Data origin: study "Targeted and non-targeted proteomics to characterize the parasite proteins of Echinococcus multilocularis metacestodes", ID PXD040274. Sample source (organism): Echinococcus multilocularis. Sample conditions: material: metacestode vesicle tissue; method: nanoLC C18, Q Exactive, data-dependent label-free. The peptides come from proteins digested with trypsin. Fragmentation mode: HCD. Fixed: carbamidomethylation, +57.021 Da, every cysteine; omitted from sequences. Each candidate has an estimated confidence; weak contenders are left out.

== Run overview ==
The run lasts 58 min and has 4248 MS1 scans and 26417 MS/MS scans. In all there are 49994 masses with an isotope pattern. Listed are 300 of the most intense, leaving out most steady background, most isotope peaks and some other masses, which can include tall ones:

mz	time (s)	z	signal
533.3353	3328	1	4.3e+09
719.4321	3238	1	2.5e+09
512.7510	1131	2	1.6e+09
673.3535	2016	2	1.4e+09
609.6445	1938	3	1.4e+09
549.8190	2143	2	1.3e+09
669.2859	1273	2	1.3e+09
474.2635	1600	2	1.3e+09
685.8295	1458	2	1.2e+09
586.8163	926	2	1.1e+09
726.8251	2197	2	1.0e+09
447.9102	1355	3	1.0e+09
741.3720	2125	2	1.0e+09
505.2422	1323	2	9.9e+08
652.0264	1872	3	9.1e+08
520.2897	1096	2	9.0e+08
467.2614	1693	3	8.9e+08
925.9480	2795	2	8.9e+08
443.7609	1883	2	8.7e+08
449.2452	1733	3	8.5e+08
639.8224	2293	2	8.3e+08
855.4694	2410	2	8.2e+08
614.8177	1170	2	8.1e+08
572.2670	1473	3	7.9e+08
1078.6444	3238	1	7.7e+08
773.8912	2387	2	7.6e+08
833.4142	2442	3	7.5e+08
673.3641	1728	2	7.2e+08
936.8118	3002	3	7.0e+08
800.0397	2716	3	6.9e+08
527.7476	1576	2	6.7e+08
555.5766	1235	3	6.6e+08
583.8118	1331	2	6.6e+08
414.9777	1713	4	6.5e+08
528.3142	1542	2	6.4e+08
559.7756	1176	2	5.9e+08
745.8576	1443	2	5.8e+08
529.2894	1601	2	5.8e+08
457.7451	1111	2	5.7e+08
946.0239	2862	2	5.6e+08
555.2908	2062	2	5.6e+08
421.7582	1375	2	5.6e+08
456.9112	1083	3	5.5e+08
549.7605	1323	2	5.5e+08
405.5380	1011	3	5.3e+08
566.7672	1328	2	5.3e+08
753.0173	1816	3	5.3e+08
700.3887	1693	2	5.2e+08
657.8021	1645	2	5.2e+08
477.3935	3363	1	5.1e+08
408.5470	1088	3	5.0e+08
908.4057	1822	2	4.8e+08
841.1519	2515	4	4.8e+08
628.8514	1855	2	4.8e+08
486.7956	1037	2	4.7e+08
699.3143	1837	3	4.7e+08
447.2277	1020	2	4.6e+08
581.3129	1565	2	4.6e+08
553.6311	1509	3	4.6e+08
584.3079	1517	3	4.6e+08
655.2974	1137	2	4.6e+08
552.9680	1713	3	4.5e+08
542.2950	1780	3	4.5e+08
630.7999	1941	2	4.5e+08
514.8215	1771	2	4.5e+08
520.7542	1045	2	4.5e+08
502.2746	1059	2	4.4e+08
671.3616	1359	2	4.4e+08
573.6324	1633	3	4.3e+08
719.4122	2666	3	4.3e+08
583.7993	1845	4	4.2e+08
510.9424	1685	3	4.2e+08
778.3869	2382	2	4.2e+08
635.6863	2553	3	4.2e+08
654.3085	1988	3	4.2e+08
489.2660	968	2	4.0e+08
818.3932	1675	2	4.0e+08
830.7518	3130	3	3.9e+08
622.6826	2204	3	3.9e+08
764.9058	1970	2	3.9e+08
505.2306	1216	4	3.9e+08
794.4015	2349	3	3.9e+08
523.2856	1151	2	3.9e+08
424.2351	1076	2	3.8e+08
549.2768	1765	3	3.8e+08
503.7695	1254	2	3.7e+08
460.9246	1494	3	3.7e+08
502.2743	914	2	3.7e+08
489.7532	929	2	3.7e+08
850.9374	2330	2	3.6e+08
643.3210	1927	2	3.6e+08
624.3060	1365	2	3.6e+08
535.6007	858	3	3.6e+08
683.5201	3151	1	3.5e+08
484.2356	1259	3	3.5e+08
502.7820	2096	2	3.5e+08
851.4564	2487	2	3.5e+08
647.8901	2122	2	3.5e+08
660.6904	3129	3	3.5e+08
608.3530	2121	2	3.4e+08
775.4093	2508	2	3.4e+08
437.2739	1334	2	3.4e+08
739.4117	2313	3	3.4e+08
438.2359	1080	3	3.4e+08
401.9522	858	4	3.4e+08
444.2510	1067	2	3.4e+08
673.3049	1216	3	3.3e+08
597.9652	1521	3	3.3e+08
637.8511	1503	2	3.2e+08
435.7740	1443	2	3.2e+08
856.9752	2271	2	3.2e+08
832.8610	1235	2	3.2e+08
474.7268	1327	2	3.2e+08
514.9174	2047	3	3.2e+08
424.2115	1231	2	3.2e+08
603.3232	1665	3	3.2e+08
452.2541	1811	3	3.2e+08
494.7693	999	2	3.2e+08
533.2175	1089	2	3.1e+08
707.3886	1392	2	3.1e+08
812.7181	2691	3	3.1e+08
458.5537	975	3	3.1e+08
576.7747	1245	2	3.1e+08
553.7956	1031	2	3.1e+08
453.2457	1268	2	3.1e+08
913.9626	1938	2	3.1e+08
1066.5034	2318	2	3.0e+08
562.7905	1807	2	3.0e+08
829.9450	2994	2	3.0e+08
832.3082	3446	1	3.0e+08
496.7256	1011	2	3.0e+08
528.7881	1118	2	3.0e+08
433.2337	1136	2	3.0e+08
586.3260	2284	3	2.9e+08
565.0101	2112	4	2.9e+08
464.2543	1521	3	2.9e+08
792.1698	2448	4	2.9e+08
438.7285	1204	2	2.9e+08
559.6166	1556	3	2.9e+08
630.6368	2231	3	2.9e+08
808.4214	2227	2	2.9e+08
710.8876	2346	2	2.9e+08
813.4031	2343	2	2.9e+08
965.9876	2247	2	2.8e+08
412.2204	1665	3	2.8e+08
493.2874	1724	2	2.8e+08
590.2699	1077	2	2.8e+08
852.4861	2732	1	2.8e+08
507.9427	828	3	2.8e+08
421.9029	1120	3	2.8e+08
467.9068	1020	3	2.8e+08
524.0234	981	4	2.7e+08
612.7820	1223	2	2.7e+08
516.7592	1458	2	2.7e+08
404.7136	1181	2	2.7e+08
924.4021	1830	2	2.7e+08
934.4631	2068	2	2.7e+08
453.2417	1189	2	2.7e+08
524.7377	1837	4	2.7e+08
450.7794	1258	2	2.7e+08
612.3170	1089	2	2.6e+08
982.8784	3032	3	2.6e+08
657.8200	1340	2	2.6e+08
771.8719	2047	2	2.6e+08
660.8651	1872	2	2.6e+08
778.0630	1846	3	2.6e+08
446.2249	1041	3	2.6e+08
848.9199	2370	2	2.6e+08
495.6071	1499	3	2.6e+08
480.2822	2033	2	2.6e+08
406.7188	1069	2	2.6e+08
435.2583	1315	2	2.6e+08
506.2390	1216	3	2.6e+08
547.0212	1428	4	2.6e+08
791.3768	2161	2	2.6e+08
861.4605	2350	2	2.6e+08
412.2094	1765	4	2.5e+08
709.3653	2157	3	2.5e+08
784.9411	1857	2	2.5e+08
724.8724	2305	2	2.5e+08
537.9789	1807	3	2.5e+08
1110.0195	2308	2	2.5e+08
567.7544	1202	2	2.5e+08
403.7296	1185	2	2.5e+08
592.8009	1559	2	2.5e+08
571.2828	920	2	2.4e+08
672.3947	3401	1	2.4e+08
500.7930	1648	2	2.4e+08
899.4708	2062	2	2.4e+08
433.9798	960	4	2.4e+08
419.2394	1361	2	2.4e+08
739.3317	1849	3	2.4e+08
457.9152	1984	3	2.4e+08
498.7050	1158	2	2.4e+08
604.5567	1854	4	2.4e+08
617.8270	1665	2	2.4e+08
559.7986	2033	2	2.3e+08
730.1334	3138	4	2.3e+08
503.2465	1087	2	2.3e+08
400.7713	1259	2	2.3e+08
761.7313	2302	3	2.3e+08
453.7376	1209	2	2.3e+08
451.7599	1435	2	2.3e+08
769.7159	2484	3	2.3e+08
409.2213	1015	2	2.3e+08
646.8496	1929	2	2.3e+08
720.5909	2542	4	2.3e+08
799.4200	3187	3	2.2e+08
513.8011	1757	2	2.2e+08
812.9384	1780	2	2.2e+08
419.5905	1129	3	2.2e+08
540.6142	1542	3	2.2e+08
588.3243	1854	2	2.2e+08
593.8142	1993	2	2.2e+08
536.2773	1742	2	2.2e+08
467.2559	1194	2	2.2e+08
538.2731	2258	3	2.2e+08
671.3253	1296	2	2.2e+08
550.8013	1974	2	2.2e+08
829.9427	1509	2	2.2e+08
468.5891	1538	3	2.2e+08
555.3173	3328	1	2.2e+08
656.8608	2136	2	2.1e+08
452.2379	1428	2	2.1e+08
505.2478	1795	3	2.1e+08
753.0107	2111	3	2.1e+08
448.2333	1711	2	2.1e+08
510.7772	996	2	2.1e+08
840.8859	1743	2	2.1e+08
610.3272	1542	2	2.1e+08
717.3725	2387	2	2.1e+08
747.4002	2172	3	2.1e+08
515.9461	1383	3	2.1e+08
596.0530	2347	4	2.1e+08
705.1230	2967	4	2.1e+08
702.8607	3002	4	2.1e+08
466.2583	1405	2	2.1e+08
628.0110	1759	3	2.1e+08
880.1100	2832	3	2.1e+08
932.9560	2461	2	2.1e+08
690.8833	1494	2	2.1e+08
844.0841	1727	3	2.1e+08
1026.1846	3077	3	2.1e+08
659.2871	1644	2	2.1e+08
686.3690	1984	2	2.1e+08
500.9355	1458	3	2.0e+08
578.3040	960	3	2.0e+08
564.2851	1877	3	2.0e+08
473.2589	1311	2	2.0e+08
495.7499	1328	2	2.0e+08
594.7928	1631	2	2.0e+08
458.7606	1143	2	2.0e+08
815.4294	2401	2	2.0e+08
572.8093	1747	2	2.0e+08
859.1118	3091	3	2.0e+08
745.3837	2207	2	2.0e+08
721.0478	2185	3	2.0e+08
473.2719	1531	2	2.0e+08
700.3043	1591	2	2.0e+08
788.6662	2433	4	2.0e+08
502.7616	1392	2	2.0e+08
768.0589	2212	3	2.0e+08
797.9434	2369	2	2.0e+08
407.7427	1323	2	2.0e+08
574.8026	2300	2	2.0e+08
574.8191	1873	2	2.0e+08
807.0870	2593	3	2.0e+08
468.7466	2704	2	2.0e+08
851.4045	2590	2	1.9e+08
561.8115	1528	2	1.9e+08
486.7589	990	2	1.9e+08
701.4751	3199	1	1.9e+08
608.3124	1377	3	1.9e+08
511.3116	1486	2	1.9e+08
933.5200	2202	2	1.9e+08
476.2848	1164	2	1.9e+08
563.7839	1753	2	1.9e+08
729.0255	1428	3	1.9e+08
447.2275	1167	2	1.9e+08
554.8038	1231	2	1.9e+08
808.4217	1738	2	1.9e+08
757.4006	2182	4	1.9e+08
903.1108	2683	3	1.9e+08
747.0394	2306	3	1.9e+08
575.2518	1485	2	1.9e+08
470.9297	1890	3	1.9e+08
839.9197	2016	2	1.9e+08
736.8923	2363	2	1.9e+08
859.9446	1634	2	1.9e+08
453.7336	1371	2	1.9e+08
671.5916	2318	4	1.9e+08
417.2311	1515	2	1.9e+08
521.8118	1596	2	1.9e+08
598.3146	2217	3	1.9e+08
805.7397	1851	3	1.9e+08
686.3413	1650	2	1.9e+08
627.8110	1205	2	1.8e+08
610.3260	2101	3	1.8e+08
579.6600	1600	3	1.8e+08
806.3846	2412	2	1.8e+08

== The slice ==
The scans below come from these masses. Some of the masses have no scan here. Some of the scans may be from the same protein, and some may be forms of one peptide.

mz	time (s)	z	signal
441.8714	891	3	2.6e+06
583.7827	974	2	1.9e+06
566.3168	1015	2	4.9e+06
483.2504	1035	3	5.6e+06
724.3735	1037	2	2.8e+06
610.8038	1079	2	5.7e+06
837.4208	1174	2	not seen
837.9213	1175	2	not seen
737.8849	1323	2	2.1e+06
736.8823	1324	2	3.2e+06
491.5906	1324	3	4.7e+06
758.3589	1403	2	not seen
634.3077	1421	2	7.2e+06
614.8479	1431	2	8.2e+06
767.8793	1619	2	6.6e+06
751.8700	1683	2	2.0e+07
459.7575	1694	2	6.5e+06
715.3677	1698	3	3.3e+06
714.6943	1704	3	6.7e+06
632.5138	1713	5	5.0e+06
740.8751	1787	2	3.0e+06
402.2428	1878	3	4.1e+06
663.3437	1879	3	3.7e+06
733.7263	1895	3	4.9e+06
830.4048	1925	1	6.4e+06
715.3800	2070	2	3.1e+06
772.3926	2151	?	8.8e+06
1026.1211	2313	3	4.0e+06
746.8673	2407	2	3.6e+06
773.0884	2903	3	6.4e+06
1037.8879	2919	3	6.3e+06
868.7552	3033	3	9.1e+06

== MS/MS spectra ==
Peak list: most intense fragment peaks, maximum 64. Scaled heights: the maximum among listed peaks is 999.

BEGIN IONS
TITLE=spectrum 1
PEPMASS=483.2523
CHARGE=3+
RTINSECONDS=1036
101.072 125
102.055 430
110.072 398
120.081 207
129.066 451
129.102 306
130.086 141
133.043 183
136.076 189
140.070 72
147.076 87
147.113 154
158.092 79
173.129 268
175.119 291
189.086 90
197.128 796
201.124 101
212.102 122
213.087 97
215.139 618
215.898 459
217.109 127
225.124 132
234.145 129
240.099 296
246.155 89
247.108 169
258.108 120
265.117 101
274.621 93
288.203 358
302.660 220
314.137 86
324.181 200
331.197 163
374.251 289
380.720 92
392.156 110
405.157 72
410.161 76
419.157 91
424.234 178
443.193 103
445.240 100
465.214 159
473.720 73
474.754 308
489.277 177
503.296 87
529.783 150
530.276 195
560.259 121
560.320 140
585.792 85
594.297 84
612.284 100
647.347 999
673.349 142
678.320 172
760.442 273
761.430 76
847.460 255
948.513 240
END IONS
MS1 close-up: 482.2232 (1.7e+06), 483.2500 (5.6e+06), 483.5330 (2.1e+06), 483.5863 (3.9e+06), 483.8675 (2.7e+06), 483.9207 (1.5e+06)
Ranked matches:
* EIEQTSISADKAR: 99%
Source protein: Dynactin subunit (EmuJ_000871600, A0A068YCT6)
Fragment annotation:
101.07 Imm-Q
102.06 a1
158.09 y1-NH3
173.13 int. SI-CO
175.12 y1
189.09 int. TS
201.12 int. SI
215.14 a2
225.12 b2-H2O
240.10 int. EQ-H2O
246.16 y2
258.11 int. EQ
324.18 y6++
374.25 y3
380.72 y7++
424.23 y8++
474.75 y9++
489.28 y4
529.78 y10-H2O++
530.28 y10-NH3++
560.32 y5
594.30 y11-H2O++
647.35 y6
760.44 y7
847.46 y8
948.51 y9

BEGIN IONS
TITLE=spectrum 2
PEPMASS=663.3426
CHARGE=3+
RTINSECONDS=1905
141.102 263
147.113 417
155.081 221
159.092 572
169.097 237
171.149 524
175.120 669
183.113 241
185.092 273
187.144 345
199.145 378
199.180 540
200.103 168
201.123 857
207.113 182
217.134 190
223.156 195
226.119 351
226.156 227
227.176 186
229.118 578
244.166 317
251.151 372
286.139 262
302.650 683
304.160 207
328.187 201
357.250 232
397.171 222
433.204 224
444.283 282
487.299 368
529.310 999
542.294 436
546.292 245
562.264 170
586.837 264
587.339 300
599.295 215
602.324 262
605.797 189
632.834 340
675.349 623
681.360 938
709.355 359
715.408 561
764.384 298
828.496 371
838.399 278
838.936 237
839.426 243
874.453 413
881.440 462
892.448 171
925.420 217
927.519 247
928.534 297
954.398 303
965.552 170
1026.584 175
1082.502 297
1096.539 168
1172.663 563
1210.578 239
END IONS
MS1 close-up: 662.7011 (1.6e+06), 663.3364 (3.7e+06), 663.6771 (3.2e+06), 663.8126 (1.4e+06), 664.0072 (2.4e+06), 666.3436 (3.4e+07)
Ranked matches:
* TTTWHPPSDHLLDNVVR: 90%
Source protein: HECT-type E3 ubiquitin transferase (EmuJ_000163200, A0A087VZN3)
Fragment annotation:
159.09 Imm-W
175.12 y1
185.09 b2-H2O
286.14 b3-H2O
397.17 int. PPSD
487.30 y4
602.32 y5
632.83 y11++
681.36 y12++
715.41 y6
828.50 y7
965.55 y8

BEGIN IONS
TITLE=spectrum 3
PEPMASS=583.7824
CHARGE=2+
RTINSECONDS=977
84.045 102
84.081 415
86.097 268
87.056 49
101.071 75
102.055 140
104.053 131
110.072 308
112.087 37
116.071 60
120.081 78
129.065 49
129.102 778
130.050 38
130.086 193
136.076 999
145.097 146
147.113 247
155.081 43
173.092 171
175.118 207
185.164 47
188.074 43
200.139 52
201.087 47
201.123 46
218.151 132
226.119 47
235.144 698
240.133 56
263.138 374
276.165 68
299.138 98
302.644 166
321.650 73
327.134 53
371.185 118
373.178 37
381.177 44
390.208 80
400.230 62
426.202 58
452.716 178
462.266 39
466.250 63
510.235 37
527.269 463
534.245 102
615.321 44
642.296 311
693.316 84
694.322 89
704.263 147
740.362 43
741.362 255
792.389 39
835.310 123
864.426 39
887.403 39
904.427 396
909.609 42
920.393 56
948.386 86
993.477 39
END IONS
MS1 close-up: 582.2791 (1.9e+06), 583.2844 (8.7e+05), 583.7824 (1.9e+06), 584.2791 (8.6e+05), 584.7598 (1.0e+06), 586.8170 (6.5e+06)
Ranked matches:
* VYYVDHNTR: 99%
Source protein: HECT-type E3 ubiquitin transferase (EmuJ_000163200, A0A087VZN3)
Fragment annotation:
87.06 Imm-N
110.07 Imm-H
112.09 Imm-R-NH3
136.08 Imm-Y
175.12 y1
235.14 a2
263.14 b2
276.17 y2
299.14 int. YY-CO
321.65 y5++
327.13 int. YY
371.19 y6++
373.18 y3-NH3
390.21 y3
426.20 b3
452.72 y7++
510.24 y4-NH3
527.27 y4
534.25 y8++
642.30 y5
741.36 y6
887.40 y7-NH3
904.43 y7

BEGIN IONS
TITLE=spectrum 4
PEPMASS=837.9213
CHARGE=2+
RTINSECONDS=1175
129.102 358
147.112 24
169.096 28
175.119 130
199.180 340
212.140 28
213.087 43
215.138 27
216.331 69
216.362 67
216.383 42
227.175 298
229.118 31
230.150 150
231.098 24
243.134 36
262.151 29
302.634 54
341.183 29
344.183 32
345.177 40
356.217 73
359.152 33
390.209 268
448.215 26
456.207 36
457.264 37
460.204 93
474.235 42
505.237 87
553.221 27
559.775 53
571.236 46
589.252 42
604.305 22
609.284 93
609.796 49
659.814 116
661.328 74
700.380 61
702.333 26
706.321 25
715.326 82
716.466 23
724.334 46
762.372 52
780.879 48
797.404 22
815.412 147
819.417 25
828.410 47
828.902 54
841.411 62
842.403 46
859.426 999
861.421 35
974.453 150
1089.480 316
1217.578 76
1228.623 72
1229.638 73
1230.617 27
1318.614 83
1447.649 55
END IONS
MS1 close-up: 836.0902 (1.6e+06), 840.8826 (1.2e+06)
Ranked matches:
* LLETKDDPTGVDQSR as its M+1 isotope: 99%
Source protein: ubiquitinyl hydrolase 1 (A0A068Y9E9)
Fragment annotation:
175.12 y1
199.18 a2
212.14 int. TK-H2O
213.09 int. DP
215.14 int. LE-CO
227.18 b2
230.15 int. TK
231.10 int. ET
243.13 int. LE
262.15 y2
344.18 int. LET
345.18 int. TKD
356.22 b3
390.21 y3
456.21 int. KDDP
457.26 b4
460.20 int. TKDD
505.24 y4
604.31 y5
609.28 y11++
659.81 y12++
661.33 y6
700.38 b6
715.33 y13-H2O++
724.33 y13++
762.37 y7
780.88 y14++
797.40 b7-H2O
815.41 b7
828.41 precursor-H2O++
828.90 precursor-NH3++
841.41 y8-H2O
842.40 y8-NH3
859.43 y8
974.45 y9
1089.48 y10
1217.58 y11
1318.61 y12
1447.65 y13

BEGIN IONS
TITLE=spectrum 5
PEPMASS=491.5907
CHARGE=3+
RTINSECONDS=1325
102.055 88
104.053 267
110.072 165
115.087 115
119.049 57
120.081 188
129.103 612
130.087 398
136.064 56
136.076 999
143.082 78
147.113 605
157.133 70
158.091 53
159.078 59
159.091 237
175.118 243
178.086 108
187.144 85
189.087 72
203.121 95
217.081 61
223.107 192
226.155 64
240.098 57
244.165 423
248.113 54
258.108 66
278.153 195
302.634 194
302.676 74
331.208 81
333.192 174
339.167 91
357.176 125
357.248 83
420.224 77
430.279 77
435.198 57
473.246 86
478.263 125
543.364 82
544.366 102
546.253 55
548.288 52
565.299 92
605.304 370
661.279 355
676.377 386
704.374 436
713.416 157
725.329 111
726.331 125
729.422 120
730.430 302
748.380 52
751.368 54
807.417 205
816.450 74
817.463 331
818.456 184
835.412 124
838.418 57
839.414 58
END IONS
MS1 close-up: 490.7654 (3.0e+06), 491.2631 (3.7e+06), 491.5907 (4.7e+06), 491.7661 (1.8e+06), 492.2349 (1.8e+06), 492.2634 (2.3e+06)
Ranked matches:
* KSESNDVEQVLPK: 99%
Source protein: Dynactin subunit (EmuJ_000871600, A0A068YCT6)
Fragment annotation:
102.06 Imm-E
129.10 y1-H2O
130.09 y1-NH3
147.11 y1
226.16 y2-H2O
244.17 y2
357.25 y3
546.25 b5
661.28 b6
713.42 y6

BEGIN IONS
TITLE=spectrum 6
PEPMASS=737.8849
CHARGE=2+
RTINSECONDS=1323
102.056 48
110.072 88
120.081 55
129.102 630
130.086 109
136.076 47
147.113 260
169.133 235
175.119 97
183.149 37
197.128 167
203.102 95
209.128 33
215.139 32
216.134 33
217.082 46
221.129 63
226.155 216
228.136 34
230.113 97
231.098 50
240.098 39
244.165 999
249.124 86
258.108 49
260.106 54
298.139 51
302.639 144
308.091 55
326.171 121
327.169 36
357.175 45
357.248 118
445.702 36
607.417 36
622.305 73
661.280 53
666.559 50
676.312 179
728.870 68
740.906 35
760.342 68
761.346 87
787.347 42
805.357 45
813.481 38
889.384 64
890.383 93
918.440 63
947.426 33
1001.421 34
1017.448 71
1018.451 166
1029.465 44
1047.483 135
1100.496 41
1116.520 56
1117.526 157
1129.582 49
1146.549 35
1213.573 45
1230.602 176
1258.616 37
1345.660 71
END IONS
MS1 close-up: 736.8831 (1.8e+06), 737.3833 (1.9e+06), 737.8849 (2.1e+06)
Ranked matches:
* KSESNDVEQVLPK as its M+2 isotope: 75%
* KSESNDVEQ(deam)VLPK as its M+1 isotope: 25%
The extra dalton could be deamidation or an isotope peak.
Source protein: Dynactin subunit (EmuJ_000871600, A0A068YCT6)
Fragment annotation (top candidate):
102.06 Imm-E
129.10 y1-H2O
130.09 y1-NH3
147.11 y1
216.13 b2
226.16 y2-H2O
244.17 y2
327.17 b3-H2O
357.18 int. VEQ
357.25 y3
661.28 b6
760.34 b7
761.35 b7 isotope
889.38 b8
890.38 b8 isotope
1017.45 b9
1018.45 b9 isotope
1116.52 b10
1117.53 b10 isotope

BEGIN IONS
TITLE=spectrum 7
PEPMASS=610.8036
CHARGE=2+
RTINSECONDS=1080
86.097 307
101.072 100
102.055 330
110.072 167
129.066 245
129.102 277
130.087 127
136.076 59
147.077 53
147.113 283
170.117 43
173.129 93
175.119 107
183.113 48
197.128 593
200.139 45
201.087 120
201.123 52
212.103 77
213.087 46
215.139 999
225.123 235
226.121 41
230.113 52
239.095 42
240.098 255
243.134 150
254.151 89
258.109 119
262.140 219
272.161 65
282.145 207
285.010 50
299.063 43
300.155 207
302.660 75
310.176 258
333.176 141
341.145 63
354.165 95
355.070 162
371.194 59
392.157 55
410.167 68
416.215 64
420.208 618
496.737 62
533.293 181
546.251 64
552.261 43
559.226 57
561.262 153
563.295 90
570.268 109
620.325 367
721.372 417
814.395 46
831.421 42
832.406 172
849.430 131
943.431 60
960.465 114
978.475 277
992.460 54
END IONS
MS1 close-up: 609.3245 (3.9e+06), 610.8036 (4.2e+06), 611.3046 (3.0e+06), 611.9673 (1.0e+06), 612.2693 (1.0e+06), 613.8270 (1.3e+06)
Relative to scan 1, the neutral mass is about 227.14 Da lighter. Moved by the same mass: that scan's y3 to 147.11 (y1 here), y4 to 262.14 (y2 here), y5 to 333.18 (y3 here), y6 to 420.21 (y4 here), y7 to 533.29 (y5 here).
Ranked matches:
* EIEQTSISADK: 99%
Source protein: Dynactin subunit (EmuJ_000871600, A0A068YCT6)
Fragment annotation:
86.10 Imm-L/I
101.07 Imm-Q
102.06 a1
129.10 y1-H2O
130.09 y1-NH3
147.11 y1
173.13 int. SI-CO
183.11 int. SI-H2O
201.12 int. SI
212.10 int. QT-H2O
215.14 a2
225.12 b2-H2O
230.11 int. QT
240.10 int. EQ-H2O
243.13 b2
254.15 int. ISA-H2O
258.11 int. EQ
262.14 y2
272.16 int. ISA
333.18 y3
354.17 b3-H2O
371.19 int. IEQ
416.22 y8-H2O++
420.21 y4
533.29 y5
620.33 y6
721.37 y7
831.42 y8-H2O
832.41 y8-NH3
849.43 y8
960.47 y9-H2O
978.48 y9

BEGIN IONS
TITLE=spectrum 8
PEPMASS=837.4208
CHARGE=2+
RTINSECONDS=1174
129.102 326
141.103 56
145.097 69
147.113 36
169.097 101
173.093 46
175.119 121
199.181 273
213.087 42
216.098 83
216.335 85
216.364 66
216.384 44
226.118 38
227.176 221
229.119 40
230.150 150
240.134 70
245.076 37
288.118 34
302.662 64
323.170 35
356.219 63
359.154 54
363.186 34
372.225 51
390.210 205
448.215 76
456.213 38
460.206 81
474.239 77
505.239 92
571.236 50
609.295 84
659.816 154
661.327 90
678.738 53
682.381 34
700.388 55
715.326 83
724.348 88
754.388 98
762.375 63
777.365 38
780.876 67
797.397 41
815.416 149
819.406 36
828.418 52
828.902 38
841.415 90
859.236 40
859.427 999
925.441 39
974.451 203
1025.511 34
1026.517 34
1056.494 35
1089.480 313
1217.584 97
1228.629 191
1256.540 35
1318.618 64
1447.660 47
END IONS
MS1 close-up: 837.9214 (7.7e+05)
Ranked matches:
* LLETKDDPTGVDQSR: 99%
Source protein: ubiquitinyl hydrolase 1 (A0A068Y9E9)
Fragment annotation:
175.12 y1
199.18 a2
213.09 int. DP
216.10 int. QS
227.18 b2
230.15 int. TK
356.22 b3
359.15 int. KDD
390.21 y3
456.21 int. KDDP
460.21 int. TKDD
505.24 y4
609.30 y11++
659.82 y12++
661.33 y6
682.38 b6-H2O
700.39 b6
715.33 y13-H2O++
762.38 y7
780.88 y14++
815.42 b7
828.42 precursor-H2O++
828.90 precursor-NH3++
841.42 y8-H2O
859.43 y8
974.45 y9
1089.48 y10
1217.58 y11
1318.62 y12
1447.66 y13

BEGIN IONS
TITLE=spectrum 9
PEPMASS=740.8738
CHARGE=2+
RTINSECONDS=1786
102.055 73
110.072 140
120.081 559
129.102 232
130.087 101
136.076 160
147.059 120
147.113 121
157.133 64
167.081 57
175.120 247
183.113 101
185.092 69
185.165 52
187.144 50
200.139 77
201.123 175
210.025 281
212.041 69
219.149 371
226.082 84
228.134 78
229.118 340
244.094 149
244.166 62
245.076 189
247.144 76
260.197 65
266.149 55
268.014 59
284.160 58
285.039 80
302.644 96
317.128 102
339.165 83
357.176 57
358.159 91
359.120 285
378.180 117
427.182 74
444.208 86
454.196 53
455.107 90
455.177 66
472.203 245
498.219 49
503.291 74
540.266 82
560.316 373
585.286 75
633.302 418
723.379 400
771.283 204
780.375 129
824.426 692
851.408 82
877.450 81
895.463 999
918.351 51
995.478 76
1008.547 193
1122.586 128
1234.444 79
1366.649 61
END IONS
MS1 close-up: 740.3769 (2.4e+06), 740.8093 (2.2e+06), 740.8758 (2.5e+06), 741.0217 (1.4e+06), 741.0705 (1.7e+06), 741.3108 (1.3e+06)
Ranked matches:
* IDENLATYGSQLR as its M+1 isotope: 99%
Source protein: Dynactin subunit (EmuJ_000871600, A0A068YCT6)
Fragment annotation:
102.06 Imm-E
136.08 Imm-Y
175.12 y1
200.14 int. NL-CO
201.12 a2
226.08 int. EN-H2O
228.13 int. NL
229.12 b2
244.09 int. EN
245.08 int. DE
339.17 int. ENL-H2O
357.18 int. ENL
358.16 b3
359.12 int. DEN
444.21 a4
454.20 b4-H2O
455.18 b4-NH3
472.20 b4
503.29 y4
560.32 y5
585.29 b5
723.38 y6
824.43 y7
877.45 y8-H2O
895.46 y8
1008.55 y9
1122.59 y10
1366.65 y12

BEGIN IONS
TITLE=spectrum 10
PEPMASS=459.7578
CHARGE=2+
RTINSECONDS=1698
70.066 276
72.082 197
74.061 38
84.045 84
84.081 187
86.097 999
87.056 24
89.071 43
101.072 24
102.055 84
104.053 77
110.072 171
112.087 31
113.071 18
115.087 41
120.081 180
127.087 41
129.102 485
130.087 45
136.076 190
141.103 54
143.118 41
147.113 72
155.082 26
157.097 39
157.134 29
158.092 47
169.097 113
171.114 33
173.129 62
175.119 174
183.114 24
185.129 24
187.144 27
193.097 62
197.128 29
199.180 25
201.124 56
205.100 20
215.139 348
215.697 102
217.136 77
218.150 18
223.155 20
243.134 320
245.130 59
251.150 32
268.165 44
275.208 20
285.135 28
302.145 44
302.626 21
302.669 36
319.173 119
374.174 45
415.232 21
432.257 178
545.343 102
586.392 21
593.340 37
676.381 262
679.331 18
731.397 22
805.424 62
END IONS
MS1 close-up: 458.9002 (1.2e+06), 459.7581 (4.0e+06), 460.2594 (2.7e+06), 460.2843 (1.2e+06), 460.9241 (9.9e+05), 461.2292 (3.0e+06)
Ranked matches:
* LEMLIGSR: 99%
Source protein: Dynactin subunit (EmuJ_000871600, A0A068YCT6)
Fragment annotation:
84.05 Imm-E-H2O
86.10 Imm-L/I
102.06 Imm-E
104.05 Imm-M
112.09 Imm-R-NH3
143.12 int. IG-CO
158.09 y1-NH3
171.11 int. IG
175.12 y1
215.14 a2
217.14 int. ML-CO
243.13 b2
245.13 int. ML
302.15 y3-NH3
319.17 y3
374.17 b3
415.23 y4-NH3
432.26 y4
545.34 y5
676.38 y6
805.42 y7

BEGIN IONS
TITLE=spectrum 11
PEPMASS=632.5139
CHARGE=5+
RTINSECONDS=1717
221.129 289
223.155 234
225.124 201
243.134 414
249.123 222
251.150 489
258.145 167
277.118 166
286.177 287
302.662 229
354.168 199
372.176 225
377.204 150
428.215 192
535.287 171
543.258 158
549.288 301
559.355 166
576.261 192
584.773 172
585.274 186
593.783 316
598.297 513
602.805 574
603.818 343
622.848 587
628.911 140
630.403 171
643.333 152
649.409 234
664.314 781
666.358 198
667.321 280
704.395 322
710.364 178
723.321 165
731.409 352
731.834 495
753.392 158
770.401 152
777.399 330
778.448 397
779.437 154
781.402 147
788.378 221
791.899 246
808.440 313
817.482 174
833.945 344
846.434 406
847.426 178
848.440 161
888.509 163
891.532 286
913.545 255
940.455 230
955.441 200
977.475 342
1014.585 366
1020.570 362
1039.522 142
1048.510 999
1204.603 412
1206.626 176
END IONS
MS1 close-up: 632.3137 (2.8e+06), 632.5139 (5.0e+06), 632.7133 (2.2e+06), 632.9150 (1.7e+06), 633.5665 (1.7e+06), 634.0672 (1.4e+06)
Ranked matches:
* KDERPGECITFELYSKPSDKIDATTEK as its M+1 isotope: 90%
Source protein: Dynactin subunit (EmuJ_000871600, A0A068YCT6)
Fragment annotation:
258.15 y2-H2O
377.20 y3
428.22 int. KPSD
543.26 b9++
549.29 y5
584.77 b10-H2O++
585.27 b10-NH3++
593.78 b10++
602.81 y11++
628.91 precursor-NH3^5
664.31 y6
667.32 b11++
710.36 y13++
723.32 b12-NH3++
731.83 b12++
777.40 y7
788.38 b13++
791.90 y14++
848.44 y15++
977.48 b16++
1204.60 y11

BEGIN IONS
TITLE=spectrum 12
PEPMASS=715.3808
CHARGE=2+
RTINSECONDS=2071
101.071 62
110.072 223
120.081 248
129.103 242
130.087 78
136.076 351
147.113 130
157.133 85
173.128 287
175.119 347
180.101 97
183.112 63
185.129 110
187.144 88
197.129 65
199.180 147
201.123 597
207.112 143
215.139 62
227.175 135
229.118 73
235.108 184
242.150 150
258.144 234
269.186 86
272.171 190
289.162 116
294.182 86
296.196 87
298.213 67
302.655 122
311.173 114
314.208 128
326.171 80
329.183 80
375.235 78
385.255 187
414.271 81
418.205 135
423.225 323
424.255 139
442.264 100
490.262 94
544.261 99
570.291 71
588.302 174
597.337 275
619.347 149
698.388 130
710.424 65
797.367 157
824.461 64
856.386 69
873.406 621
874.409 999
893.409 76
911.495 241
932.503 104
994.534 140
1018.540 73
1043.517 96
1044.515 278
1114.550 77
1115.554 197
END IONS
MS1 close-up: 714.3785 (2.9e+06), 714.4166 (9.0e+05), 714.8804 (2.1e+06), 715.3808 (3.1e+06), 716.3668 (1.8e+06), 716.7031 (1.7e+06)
Ranked matches:
* SLLAGLPSVGDENR as its M+2 isotope: 99%
Source protein: Surfeit locus protein 4 (EmuJ_000896600, A0A068YG50)
Fragment annotation:
173.13 a2
175.12 y1
183.11 b2-H2O
201.12 b2
242.15 int. LAG
289.16 y2
296.20 b3-H2O
298.21 int. LLA
314.21 b3
414.27 a5
418.21 y3
424.26 b5-H2O
442.26 b5
856.39 y8-NH3
873.41 y8
874.41 y8 isotope
1043.52 y10
1044.52 y10 isotope
1114.55 y11
1115.55 y11 isotope

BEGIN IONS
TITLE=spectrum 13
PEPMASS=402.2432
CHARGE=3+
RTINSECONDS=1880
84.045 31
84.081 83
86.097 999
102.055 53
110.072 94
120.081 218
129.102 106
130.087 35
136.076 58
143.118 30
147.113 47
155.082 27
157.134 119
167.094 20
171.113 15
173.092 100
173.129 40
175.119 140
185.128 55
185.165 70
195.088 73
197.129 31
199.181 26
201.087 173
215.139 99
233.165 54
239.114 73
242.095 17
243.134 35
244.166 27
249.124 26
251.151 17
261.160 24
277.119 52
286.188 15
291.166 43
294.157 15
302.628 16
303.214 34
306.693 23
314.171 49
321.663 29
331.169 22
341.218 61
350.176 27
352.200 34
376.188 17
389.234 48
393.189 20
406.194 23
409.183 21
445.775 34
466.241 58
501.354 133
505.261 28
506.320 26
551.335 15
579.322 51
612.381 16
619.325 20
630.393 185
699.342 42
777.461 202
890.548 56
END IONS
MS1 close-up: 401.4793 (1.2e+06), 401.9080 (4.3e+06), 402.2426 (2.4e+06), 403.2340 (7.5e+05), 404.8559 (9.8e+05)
Ranked matches:
* IAELFEVVKR as its M+1 isotope: 99%
Source protein: Dynactin subunit (EmuJ_000871600, A0A068YCT6)
Fragment annotation:
84.05 Imm-E-H2O
84.08 Imm-K-NH3
86.10 Imm-L/I
102.06 Imm-E
120.08 Imm-F
157.13 a2
173.09 int. AE-CO
175.12 y1
185.13 b2
201.09 int. AE
215.14 int. EL-CO
233.17 int. LF-CO
243.13 int. EL
249.12 int. FE-CO
261.16 int. LF
277.12 int. FE
286.19 y2-NH3
303.21 y2
306.69 y5-H2O++
314.17 b3
376.19 int. FEV
389.23 y6++
445.78 y7++
501.35 y4
612.38 y5-H2O
630.39 y5
777.46 y6
890.55 y7

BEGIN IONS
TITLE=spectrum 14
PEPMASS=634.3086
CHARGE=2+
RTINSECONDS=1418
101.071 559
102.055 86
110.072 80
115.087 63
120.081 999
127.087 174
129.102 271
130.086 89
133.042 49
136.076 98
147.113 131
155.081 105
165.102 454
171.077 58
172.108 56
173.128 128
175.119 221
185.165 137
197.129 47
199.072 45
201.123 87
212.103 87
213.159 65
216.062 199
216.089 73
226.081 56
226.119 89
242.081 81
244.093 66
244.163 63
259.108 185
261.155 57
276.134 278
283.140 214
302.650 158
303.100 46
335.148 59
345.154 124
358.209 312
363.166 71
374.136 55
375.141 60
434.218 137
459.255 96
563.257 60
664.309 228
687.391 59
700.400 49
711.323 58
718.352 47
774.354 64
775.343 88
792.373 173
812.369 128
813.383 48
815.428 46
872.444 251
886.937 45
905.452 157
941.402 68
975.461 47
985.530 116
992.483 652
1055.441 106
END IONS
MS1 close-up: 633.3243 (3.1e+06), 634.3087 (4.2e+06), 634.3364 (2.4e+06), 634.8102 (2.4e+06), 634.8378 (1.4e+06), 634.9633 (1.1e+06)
Ranked matches:
* FQSLQTEVCR: 99%
Source protein: Dynactin subunit (EmuJ_000871600, A0A068YCT6)
Fragment annotation:
101.07 Imm-Q
102.06 Imm-E
120.08 Imm-F
133.04 Imm-C(cam)
175.12 y1
259.11 b2-NH3
276.13 b2
335.15 y2
345.15 b3-H2O
363.17 b3
434.22 y3
563.26 y4
664.31 y5
774.35 y6-H2O
775.34 y6-NH3
792.37 y6
905.45 y7
975.46 y8-NH3
992.48 y8

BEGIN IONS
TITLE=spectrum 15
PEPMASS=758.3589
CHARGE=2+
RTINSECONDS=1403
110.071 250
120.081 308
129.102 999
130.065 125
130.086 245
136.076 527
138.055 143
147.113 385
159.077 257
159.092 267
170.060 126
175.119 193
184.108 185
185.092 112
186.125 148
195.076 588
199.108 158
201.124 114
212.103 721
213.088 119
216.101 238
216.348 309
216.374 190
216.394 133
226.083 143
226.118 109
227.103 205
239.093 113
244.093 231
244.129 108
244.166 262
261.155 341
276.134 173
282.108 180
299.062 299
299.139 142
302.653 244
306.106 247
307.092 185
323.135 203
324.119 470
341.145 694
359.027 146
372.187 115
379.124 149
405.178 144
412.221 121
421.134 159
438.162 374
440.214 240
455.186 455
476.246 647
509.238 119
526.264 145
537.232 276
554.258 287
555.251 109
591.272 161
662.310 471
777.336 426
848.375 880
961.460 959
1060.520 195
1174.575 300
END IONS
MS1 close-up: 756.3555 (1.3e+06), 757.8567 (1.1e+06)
Ranked matches:
* NPENVLADADSQNK as its M+1 isotope: 99%
Source protein: Dynactin subunit (EmuJ_000871600, A0A068YCT6)
Fragment annotation:
129.10 y1-H2O
130.09 y1-NH3
147.11 y1
184.11 a2
195.08 b2-NH3
199.11 int. PE-CO
212.10 b2
226.08 int. EN-H2O
227.10 int. PE
244.09 int. EN
244.13 y2-NH3
261.16 y2
323.14 b3-H2O
324.12 b3-NH3
341.15 b3
372.19 y3-NH3
438.16 b4-NH3
440.21 int. PENV
455.19 b4
476.25 y4
526.26 a5
537.23 b5-NH3
554.26 b5
591.27 y5
662.31 y6
777.34 y7
848.38 y8
961.46 y9
1060.52 y10
1174.58 y11

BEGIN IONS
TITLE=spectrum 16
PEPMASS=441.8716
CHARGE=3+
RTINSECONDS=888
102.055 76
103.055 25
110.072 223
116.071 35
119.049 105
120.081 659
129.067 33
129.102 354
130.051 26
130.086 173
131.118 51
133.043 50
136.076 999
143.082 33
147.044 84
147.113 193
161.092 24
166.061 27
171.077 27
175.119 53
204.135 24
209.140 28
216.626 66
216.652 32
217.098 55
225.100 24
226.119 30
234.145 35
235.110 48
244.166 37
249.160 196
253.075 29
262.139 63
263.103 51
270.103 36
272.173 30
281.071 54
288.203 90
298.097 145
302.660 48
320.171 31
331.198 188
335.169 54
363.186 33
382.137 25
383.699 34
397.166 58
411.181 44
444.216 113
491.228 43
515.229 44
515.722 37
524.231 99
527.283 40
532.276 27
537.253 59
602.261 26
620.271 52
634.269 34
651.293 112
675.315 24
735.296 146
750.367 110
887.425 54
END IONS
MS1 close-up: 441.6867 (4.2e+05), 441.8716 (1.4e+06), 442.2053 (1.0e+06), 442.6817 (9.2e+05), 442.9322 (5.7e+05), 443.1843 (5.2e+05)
Ranked matches:
* YLCHVNSSTDK: 99%
Source protein: HECT-type E3 ubiquitin transferase (EmuJ_000163200, A0A087VZN3)
Fragment annotation:
110.07 Imm-H
129.10 y1-H2O
130.09 y1-NH3
133.04 Imm-C(cam)
136.08 Imm-Y
147.11 y1
217.10 y4-NH3++
249.16 a2
262.14 y2
270.10 int. CH-CO
298.10 int. CH
363.19 y3
397.17 int. CHV
411.18 int. LCH
444.22 y8++
515.23 y9-H2O++
515.72 y9-NH3++
524.23 y9++
537.25 y5
634.27 y6-NH3
651.29 y6
750.37 y7
887.43 y8

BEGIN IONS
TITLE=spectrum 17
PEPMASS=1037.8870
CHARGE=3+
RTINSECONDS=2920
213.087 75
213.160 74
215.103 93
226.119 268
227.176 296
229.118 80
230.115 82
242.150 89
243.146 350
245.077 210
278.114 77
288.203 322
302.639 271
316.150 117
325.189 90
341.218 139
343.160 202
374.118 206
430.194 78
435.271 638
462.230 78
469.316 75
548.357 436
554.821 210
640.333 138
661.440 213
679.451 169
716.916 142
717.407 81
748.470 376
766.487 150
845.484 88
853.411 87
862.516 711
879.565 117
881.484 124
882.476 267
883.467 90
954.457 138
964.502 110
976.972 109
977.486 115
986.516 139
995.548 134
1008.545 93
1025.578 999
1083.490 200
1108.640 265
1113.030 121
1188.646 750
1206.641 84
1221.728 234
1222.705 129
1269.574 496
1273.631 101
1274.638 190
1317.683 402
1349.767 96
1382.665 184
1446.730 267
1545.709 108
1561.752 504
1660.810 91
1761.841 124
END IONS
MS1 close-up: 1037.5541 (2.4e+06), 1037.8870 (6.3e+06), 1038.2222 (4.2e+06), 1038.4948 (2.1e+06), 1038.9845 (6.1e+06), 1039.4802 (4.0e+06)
Ranked matches:
* LLNKPLSLNDLQTVDEEYYNSLLFIR as its M+1 isotope: 99%
Source protein: HECT-type E3 ubiquitin transferase (EmuJ_000163200, A0A087VZN3)
Fragment annotation:
215.10 int. VD
227.18 b2
229.12 int. DL
230.12 int. QT
242.15 int. LQ
243.15 int. NK
245.08 int. DE
278.11 int. YN
288.20 y2
316.15 int. TVD
341.22 b3
343.16 int. LND
374.12 int. DEE
430.19 int. SLND
435.27 y3
469.32 b4
548.36 y4
554.82 b10++
640.33 int. PLSLND
661.44 y5
679.45 b6
716.92 b13-H2O++
717.41 b13-NH3++
748.47 y6
766.49 b7
845.48 y7-NH3
862.52 y7
879.57 b8
1008.55 y8-NH3
1025.58 y8
1108.64 b10
1188.65 y9
1221.73 b11
1273.63 b22-NH3++
1317.68 y10
1349.77 b12
1446.73 y11
1561.75 y12
1660.81 y13

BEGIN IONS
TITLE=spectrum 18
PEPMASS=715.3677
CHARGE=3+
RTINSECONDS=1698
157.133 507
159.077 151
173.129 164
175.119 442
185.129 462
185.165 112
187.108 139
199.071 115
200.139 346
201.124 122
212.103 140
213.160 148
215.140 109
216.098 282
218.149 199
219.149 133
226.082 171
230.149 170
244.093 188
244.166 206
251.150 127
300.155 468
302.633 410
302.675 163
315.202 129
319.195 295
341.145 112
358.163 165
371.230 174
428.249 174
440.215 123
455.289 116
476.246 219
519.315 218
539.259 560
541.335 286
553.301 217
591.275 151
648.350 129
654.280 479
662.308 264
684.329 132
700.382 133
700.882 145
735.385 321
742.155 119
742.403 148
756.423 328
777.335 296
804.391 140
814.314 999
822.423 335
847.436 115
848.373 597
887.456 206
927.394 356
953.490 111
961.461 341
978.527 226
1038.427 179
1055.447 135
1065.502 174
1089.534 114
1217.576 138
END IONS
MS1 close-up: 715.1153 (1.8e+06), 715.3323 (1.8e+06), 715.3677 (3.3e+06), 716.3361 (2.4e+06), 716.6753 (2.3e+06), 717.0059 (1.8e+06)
Ranked matches:
* LADVTKNPENVLADADSQNK as its M+2 isotope: 85%
Source protein: Dynactin subunit (EmuJ_000871600, A0A068YCT6)
Fragment annotation:
157.13 a2
185.13 b2
300.16 b3
341.15 int. NPE
440.22 int. PENV
476.25 y4
553.30 int. PENVL
591.28 y5
662.31 y6
742.40 b7
777.34 y7
822.42 b8-NH3
848.37 y8
961.46 y9

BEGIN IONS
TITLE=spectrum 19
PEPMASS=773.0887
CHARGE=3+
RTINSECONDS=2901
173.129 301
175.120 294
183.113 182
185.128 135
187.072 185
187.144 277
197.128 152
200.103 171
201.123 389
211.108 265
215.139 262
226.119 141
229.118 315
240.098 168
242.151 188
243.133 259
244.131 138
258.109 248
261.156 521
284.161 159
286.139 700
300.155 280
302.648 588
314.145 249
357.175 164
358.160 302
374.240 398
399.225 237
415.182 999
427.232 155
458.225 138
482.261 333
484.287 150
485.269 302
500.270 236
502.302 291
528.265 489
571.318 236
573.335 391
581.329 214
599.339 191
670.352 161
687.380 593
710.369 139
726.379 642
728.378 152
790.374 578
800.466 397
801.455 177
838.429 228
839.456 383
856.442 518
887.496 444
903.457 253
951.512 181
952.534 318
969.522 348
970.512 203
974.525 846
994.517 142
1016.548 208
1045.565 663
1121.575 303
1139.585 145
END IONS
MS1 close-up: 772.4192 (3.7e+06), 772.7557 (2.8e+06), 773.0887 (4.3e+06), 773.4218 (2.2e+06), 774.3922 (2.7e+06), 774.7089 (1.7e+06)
Ranked matches:
* VGELTVEQISTLASSLNAQLNK as its M+2 isotope: 99%
Source protein: Dynactin subunit (EmuJ_000871600, A0A068YCT6)
Fragment annotation:
173.13 int. TV-CO
183.11 int. TV-H2O
185.13 int. LA
187.07 int. GE
187.14 int. LT-CO
197.13 int. LT-H2O
200.10 int. AQ
201.12 int. TV
211.11 int. VE-H2O
215.14 int. LT
229.12 int. VE
240.10 int. EQ-H2O
242.15 int. QI
243.13 int. EL
244.13 y2-NH3
258.11 int. EQ
261.16 y2
286.14 b3
300.16 int. GEL
314.15 int. NAQ
357.18 int. VEQ
374.24 y3
399.23 b4
427.23 int. LNAQ
458.23 int. TVEQ
482.26 b5-H2O
484.29 y4-H2O
485.27 y4-NH3
500.27 b5
502.30 y4
571.32 y11-NH3++
573.34 y5
581.33 b6-H2O
599.34 b6
670.35 y6-NH3
687.38 y6
710.37 b7-H2O
728.38 b7
800.47 y7
838.43 b8-H2O
856.44 b8
887.50 y8
951.51 b9-H2O
969.52 b9
974.53 y9
1045.57 y10
1139.59 b11-H2O

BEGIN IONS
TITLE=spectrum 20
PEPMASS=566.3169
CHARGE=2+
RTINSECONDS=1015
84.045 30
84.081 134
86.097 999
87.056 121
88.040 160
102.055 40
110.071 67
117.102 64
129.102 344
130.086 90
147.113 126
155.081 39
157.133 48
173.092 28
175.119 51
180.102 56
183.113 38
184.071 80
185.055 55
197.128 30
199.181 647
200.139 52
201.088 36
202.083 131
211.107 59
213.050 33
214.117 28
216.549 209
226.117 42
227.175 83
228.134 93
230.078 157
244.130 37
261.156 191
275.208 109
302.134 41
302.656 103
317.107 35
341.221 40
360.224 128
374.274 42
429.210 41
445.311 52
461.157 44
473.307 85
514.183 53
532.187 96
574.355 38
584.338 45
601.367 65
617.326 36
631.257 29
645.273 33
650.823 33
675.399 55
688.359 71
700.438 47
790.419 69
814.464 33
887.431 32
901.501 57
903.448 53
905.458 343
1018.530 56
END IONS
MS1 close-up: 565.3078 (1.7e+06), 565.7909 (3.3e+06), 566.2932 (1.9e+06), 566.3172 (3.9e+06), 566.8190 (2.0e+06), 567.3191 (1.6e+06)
Ranked matches:
* LIDDTEAVKK: 99%
Source protein: Dynactin subunit (EmuJ_000871600, A0A068YCT6)
Fragment annotation:
84.05 Imm-E-H2O
84.08 Imm-K-NH3
86.10 Imm-L/I
88.04 Imm-D
102.06 Imm-E
129.10 y1-H2O
130.09 y1-NH3
147.11 y1
173.09 int. EA-CO
199.18 a2
201.09 int. EA
227.18 b2
275.21 y2
302.13 int. TEA
374.27 y3
445.31 y4
574.36 y5
675.40 y6
790.42 y7
887.43 y8-H2O
905.46 y8
1018.53 y9

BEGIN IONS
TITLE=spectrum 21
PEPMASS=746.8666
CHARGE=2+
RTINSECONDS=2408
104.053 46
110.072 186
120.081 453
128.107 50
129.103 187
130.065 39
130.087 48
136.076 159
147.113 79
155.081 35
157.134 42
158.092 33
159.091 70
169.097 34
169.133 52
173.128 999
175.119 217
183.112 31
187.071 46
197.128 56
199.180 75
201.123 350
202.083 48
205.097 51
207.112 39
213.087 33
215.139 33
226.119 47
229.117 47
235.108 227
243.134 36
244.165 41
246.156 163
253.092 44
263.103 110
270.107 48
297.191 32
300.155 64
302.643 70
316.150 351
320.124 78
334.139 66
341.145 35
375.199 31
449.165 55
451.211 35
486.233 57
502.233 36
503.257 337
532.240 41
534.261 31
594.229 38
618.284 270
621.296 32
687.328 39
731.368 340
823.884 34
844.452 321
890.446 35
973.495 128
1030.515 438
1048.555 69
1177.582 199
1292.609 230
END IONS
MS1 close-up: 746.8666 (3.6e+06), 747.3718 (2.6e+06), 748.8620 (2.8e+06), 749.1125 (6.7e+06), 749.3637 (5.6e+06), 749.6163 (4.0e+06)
Ranked matches:
* SIDFGELLDQEAR: 99%
Source protein: ubiquitinyl hydrolase 1 (A0A068Y9E9)
Fragment annotation:
120.08 Imm-F
158.09 y1-NH3
173.13 a2
175.12 y1
183.11 b2-H2O
187.07 int. GE
201.12 b2
205.10 int. FG
215.14 int. EL-CO
229.12 int. ID
235.11 int. DF-CO
243.13 int. EL
246.16 y2
263.10 int. DF
300.16 int. GEL
316.15 b3
320.12 int. DFG
334.14 int. FGE
375.20 y3
449.17 int. DFGE
486.23 y4-NH3
502.23 b5-H2O
503.26 y4
618.28 y5
731.37 y6
844.45 y7
973.50 y8
1030.52 y9
1177.58 y10
1292.61 y11

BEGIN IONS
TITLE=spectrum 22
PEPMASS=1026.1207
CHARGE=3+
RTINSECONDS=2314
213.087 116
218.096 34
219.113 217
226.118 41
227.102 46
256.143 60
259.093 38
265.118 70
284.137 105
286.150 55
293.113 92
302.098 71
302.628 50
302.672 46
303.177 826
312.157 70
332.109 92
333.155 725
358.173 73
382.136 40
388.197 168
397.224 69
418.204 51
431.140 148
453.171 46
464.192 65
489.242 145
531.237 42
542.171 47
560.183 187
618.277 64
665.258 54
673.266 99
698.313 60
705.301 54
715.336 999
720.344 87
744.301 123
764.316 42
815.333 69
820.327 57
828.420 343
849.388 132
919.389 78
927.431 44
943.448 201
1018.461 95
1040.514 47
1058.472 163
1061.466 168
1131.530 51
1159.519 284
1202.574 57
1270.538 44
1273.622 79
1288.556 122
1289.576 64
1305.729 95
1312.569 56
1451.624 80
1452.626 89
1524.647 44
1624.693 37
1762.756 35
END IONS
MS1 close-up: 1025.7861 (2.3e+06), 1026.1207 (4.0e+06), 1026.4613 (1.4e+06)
Ranked matches:
* FANMPWIAHDEPDVYETDDLPEADQR as its M+2 isotope: 99%
Source protein: Dynactin subunit (EmuJ_000871600, A0A068YCT6)
Fragment annotation:
213.09 int. PD
219.11 b2
227.10 int. EP
256.14 int. PW-CO
265.12 int. YE-CO
284.14 int. PW
286.15 y2-NH3
293.11 int. YE
303.18 y2
312.16 int. PDV
332.11 int. TDD
333.16 b3
358.17 y6++
382.14 int. HDE
397.22 int. PWI
418.20 y3
453.17 int. AHDE
464.19 b4
489.24 y4
618.28 y5
698.31 y6-NH3
715.34 y6
720.34 int. PWIAHD
828.42 y7
943.45 y8
1058.47 y9
1159.52 y10
1270.54 y11-H2O
1288.56 y11
1312.57 b11
1451.62 y12
1452.63 y12 isotope
1524.65 b13
1762.76 y15

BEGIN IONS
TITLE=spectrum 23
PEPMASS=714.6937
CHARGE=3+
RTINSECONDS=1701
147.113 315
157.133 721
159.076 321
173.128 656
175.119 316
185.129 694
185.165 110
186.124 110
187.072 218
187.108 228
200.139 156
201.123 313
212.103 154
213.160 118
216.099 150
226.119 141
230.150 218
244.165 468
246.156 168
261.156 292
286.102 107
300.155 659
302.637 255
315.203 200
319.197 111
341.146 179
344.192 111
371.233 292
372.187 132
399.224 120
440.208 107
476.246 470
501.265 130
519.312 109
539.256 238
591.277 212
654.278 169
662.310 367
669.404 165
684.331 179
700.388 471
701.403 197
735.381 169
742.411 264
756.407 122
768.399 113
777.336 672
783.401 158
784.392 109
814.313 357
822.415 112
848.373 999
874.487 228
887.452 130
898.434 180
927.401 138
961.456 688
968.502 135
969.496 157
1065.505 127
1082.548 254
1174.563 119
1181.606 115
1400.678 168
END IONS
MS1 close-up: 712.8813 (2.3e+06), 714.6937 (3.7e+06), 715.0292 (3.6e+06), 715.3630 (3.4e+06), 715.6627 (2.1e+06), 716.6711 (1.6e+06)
Ranked matches:
* LADVTKNPENVLADADSQNK: 99%
Source protein: Dynactin subunit (EmuJ_000871600, A0A068YCT6)
Fragment annotation:
147.11 y1
157.13 a2
159.08 int. AD-CO
173.13 int. VT-CO
185.13 b2
185.17 int. VL-CO
187.07 int. AD
201.12 int. VT
212.10 int. NP
213.16 int. VL
216.10 int. SQ
230.15 int. TK
261.16 y2
300.16 b3
341.15 int. NPE
344.19 int. TKN
372.19 y3-NH3
399.22 b4
476.25 y4
591.28 y5
662.31 y6
742.41 b7
777.34 y7
848.37 y8
961.46 y9
968.50 b9
1082.55 b10
1174.56 y11
1181.61 b11
1400.68 y13

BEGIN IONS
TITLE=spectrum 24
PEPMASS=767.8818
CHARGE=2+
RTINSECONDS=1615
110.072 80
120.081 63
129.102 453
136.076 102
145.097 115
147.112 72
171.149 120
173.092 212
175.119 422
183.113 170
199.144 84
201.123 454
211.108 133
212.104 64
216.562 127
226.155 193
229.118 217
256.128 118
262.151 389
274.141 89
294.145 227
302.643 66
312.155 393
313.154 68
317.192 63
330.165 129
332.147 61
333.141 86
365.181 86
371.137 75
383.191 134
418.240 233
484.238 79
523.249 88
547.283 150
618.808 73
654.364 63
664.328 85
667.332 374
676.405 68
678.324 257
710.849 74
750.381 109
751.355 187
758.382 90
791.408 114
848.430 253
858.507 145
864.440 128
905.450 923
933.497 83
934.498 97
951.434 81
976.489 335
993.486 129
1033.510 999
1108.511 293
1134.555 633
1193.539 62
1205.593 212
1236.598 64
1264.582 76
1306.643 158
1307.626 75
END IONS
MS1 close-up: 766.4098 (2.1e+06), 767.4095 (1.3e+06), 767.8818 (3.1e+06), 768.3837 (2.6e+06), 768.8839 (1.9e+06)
Ranked matches:
* EVTATGAGGLMETAAR: 99%
Source protein: Dynactin subunit (EmuJ_000871600, A0A068YCT6)
Fragment annotation:
145.10 int. TA-CO
173.09 int. TA
175.12 y1
201.12 a2
211.11 b2-H2O
229.12 b2
256.13 int. TAT-H2O
274.14 int. TAT
312.16 b3-H2O
317.19 y3
330.17 b3
383.19 b4-H2O
418.24 y4
484.24 b5-H2O
547.28 y5
678.32 y6
791.41 y7
848.43 y8
905.45 y9
976.49 y10
1033.51 y11
1134.56 y12
1205.59 y13
1306.64 y14

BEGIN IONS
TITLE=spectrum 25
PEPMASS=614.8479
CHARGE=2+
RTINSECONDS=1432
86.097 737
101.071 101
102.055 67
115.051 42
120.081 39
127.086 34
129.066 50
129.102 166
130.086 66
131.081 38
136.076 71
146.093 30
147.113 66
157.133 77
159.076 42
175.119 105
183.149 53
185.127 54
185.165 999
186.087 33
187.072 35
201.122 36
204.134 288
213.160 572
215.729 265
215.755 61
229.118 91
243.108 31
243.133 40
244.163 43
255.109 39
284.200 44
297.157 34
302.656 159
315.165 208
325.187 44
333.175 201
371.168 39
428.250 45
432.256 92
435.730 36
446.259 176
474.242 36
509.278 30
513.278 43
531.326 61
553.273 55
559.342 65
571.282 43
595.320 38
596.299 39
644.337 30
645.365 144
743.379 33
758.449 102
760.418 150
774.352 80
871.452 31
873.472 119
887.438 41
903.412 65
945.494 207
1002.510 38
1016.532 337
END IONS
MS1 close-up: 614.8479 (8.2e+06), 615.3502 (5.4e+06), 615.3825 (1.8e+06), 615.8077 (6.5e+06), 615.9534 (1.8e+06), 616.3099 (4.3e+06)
Ranked matches:
* VLAGQNSLIEGK: 99%
Source protein: F-actin-capping protein subunit alpha (EmuJ_000989000, A0A068YFS1)
Fragment annotation:
86.10 Imm-L/I
101.07 Imm-Q
102.06 Imm-E
129.07 int. AG
129.10 y1-H2O
130.09 y1-NH3
147.11 y1
157.13 int. LA-CO
159.08 int. EG-CO
185.13 int. LA
185.17 a2
186.09 int. GQ
187.07 int. EG
201.12 int. SL
204.13 y2
213.16 b2
243.11 int. QN
243.13 int. IE
284.20 b3
315.17 y3-H2O
333.18 y3
371.17 int. AGQN
428.25 y4-H2O
435.73 y8-H2O++
446.26 y4
559.34 y5
760.42 y7
871.45 y8-NH3
945.49 y9
1016.53 y10

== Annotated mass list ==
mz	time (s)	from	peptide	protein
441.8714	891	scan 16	YLCHVNSSTDK	HECT-type E3 ubiquitin transferase (A0A087VZN3)
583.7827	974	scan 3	VYYVDHNTR	HECT-type E3 ubiquitin transferase (A0A087VZN3)
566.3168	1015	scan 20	LIDDTEAVKK	Dynactin subunit (A0A068YCT6)
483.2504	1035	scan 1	EIEQTSISADKAR	Dynactin subunit (A0A068YCT6)
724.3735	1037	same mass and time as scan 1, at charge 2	EIEQTSISADKAR	Dynactin subunit (A0A068YCT6)
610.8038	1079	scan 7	EIEQTSISADK	Dynactin subunit (A0A068YCT6)
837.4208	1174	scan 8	LLETKDDPTGVDQSR	ubiquitinyl hydrolase 1 (A0A068Y9E9)
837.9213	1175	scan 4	LLETKDDPTGVDQSR as its M+1 isotope	ubiquitinyl hydrolase 1 (A0A068Y9E9)
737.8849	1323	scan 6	KSESNDVEQVLPK as its M+2 isotope (uncertain)	Dynactin subunit (A0A068YCT6)
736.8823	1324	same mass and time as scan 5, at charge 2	KSESNDVEQVLPK	Dynactin subunit (A0A068YCT6)
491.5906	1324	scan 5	KSESNDVEQVLPK	Dynactin subunit (A0A068YCT6)
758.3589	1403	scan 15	NPENVLADADSQNK as its M+1 isotope	Dynactin subunit (A0A068YCT6)
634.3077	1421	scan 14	FQSLQTEVCR	Dynactin subunit (A0A068YCT6)
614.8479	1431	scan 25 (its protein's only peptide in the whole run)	VLAGQNSLIEGK	F-actin-capping protein subunit alpha (A0A068YFS1) (rests on one peptide)
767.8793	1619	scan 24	EVTATGAGGLMETAAR	Dynactin subunit (A0A068YCT6)
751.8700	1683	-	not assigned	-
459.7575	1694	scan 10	LEMLIGSR	Dynactin subunit (A0A068YCT6)
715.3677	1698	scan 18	LADVTKNPENVLADADSQNK as its M+2 isotope	Dynactin subunit (A0A068YCT6)
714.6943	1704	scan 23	LADVTKNPENVLADADSQNK	Dynactin subunit (A0A068YCT6)
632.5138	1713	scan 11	KDERPGECITFELYSKPSDKIDATTEK as its M+1 isotope	Dynactin subunit (A0A068YCT6)
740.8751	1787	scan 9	IDENLATYGSQLR as its M+1 isotope	Dynactin subunit (A0A068YCT6)
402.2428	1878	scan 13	IAELFEVVKR as its M+1 isotope	Dynactin subunit (A0A068YCT6)
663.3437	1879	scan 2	TTTWHPPSDHLLDNVVR	HECT-type E3 ubiquitin transferase (A0A087VZN3)
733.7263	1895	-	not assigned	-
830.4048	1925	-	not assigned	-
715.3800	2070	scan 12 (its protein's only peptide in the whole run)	SLLAGLPSVGDENR as its M+2 isotope	Surfeit locus protein 4 (A0A068YG50) (rests on one peptide)
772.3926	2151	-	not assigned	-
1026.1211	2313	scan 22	FANMPWIAHDEPDVYETDDLPEADQR as its M+2 isotope	Dynactin subunit (A0A068YCT6)
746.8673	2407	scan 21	SIDFGELLDQEAR	ubiquitinyl hydrolase 1 (A0A068Y9E9)
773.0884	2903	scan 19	VGELTVEQISTLASSLNAQLNK as its M+2 isotope	Dynactin subunit (A0A068YCT6)
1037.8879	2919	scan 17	LLNKPLSLNDLQTVDEEYYNSLLFIR as its M+1 isotope	HECT-type E3 ubiquitin transferase (A0A087VZN3)
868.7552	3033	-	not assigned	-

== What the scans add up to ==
- Scans 1, 5, 6, 7, 9, 10, 11, 13, 14, 15, 18, 19, 20, 22, 23 and 24: 14 peptides of Dynactin subunit (EmuJ_000871600, A0A068YCT6). These scans cover residues 7-58, 108-127, 135-156, 198-224, 235-258, 285-314 and 356-368 of its 395 residues.
- Scans 2, 3, 16 and 17: 4 peptides of HECT-type E3 ubiquitin transferase (EmuJ_000163200, A0A087VZN3). These scans cover residues 310-335, 466-476 and 596-621 of its 832 residues.
- Scans 4, 8 and 21: 2 peptides of ubiquitinyl hydrolase 1 (A0A068Y9E9). These scans cover residues 47-61 and 440-452 of its 554 residues.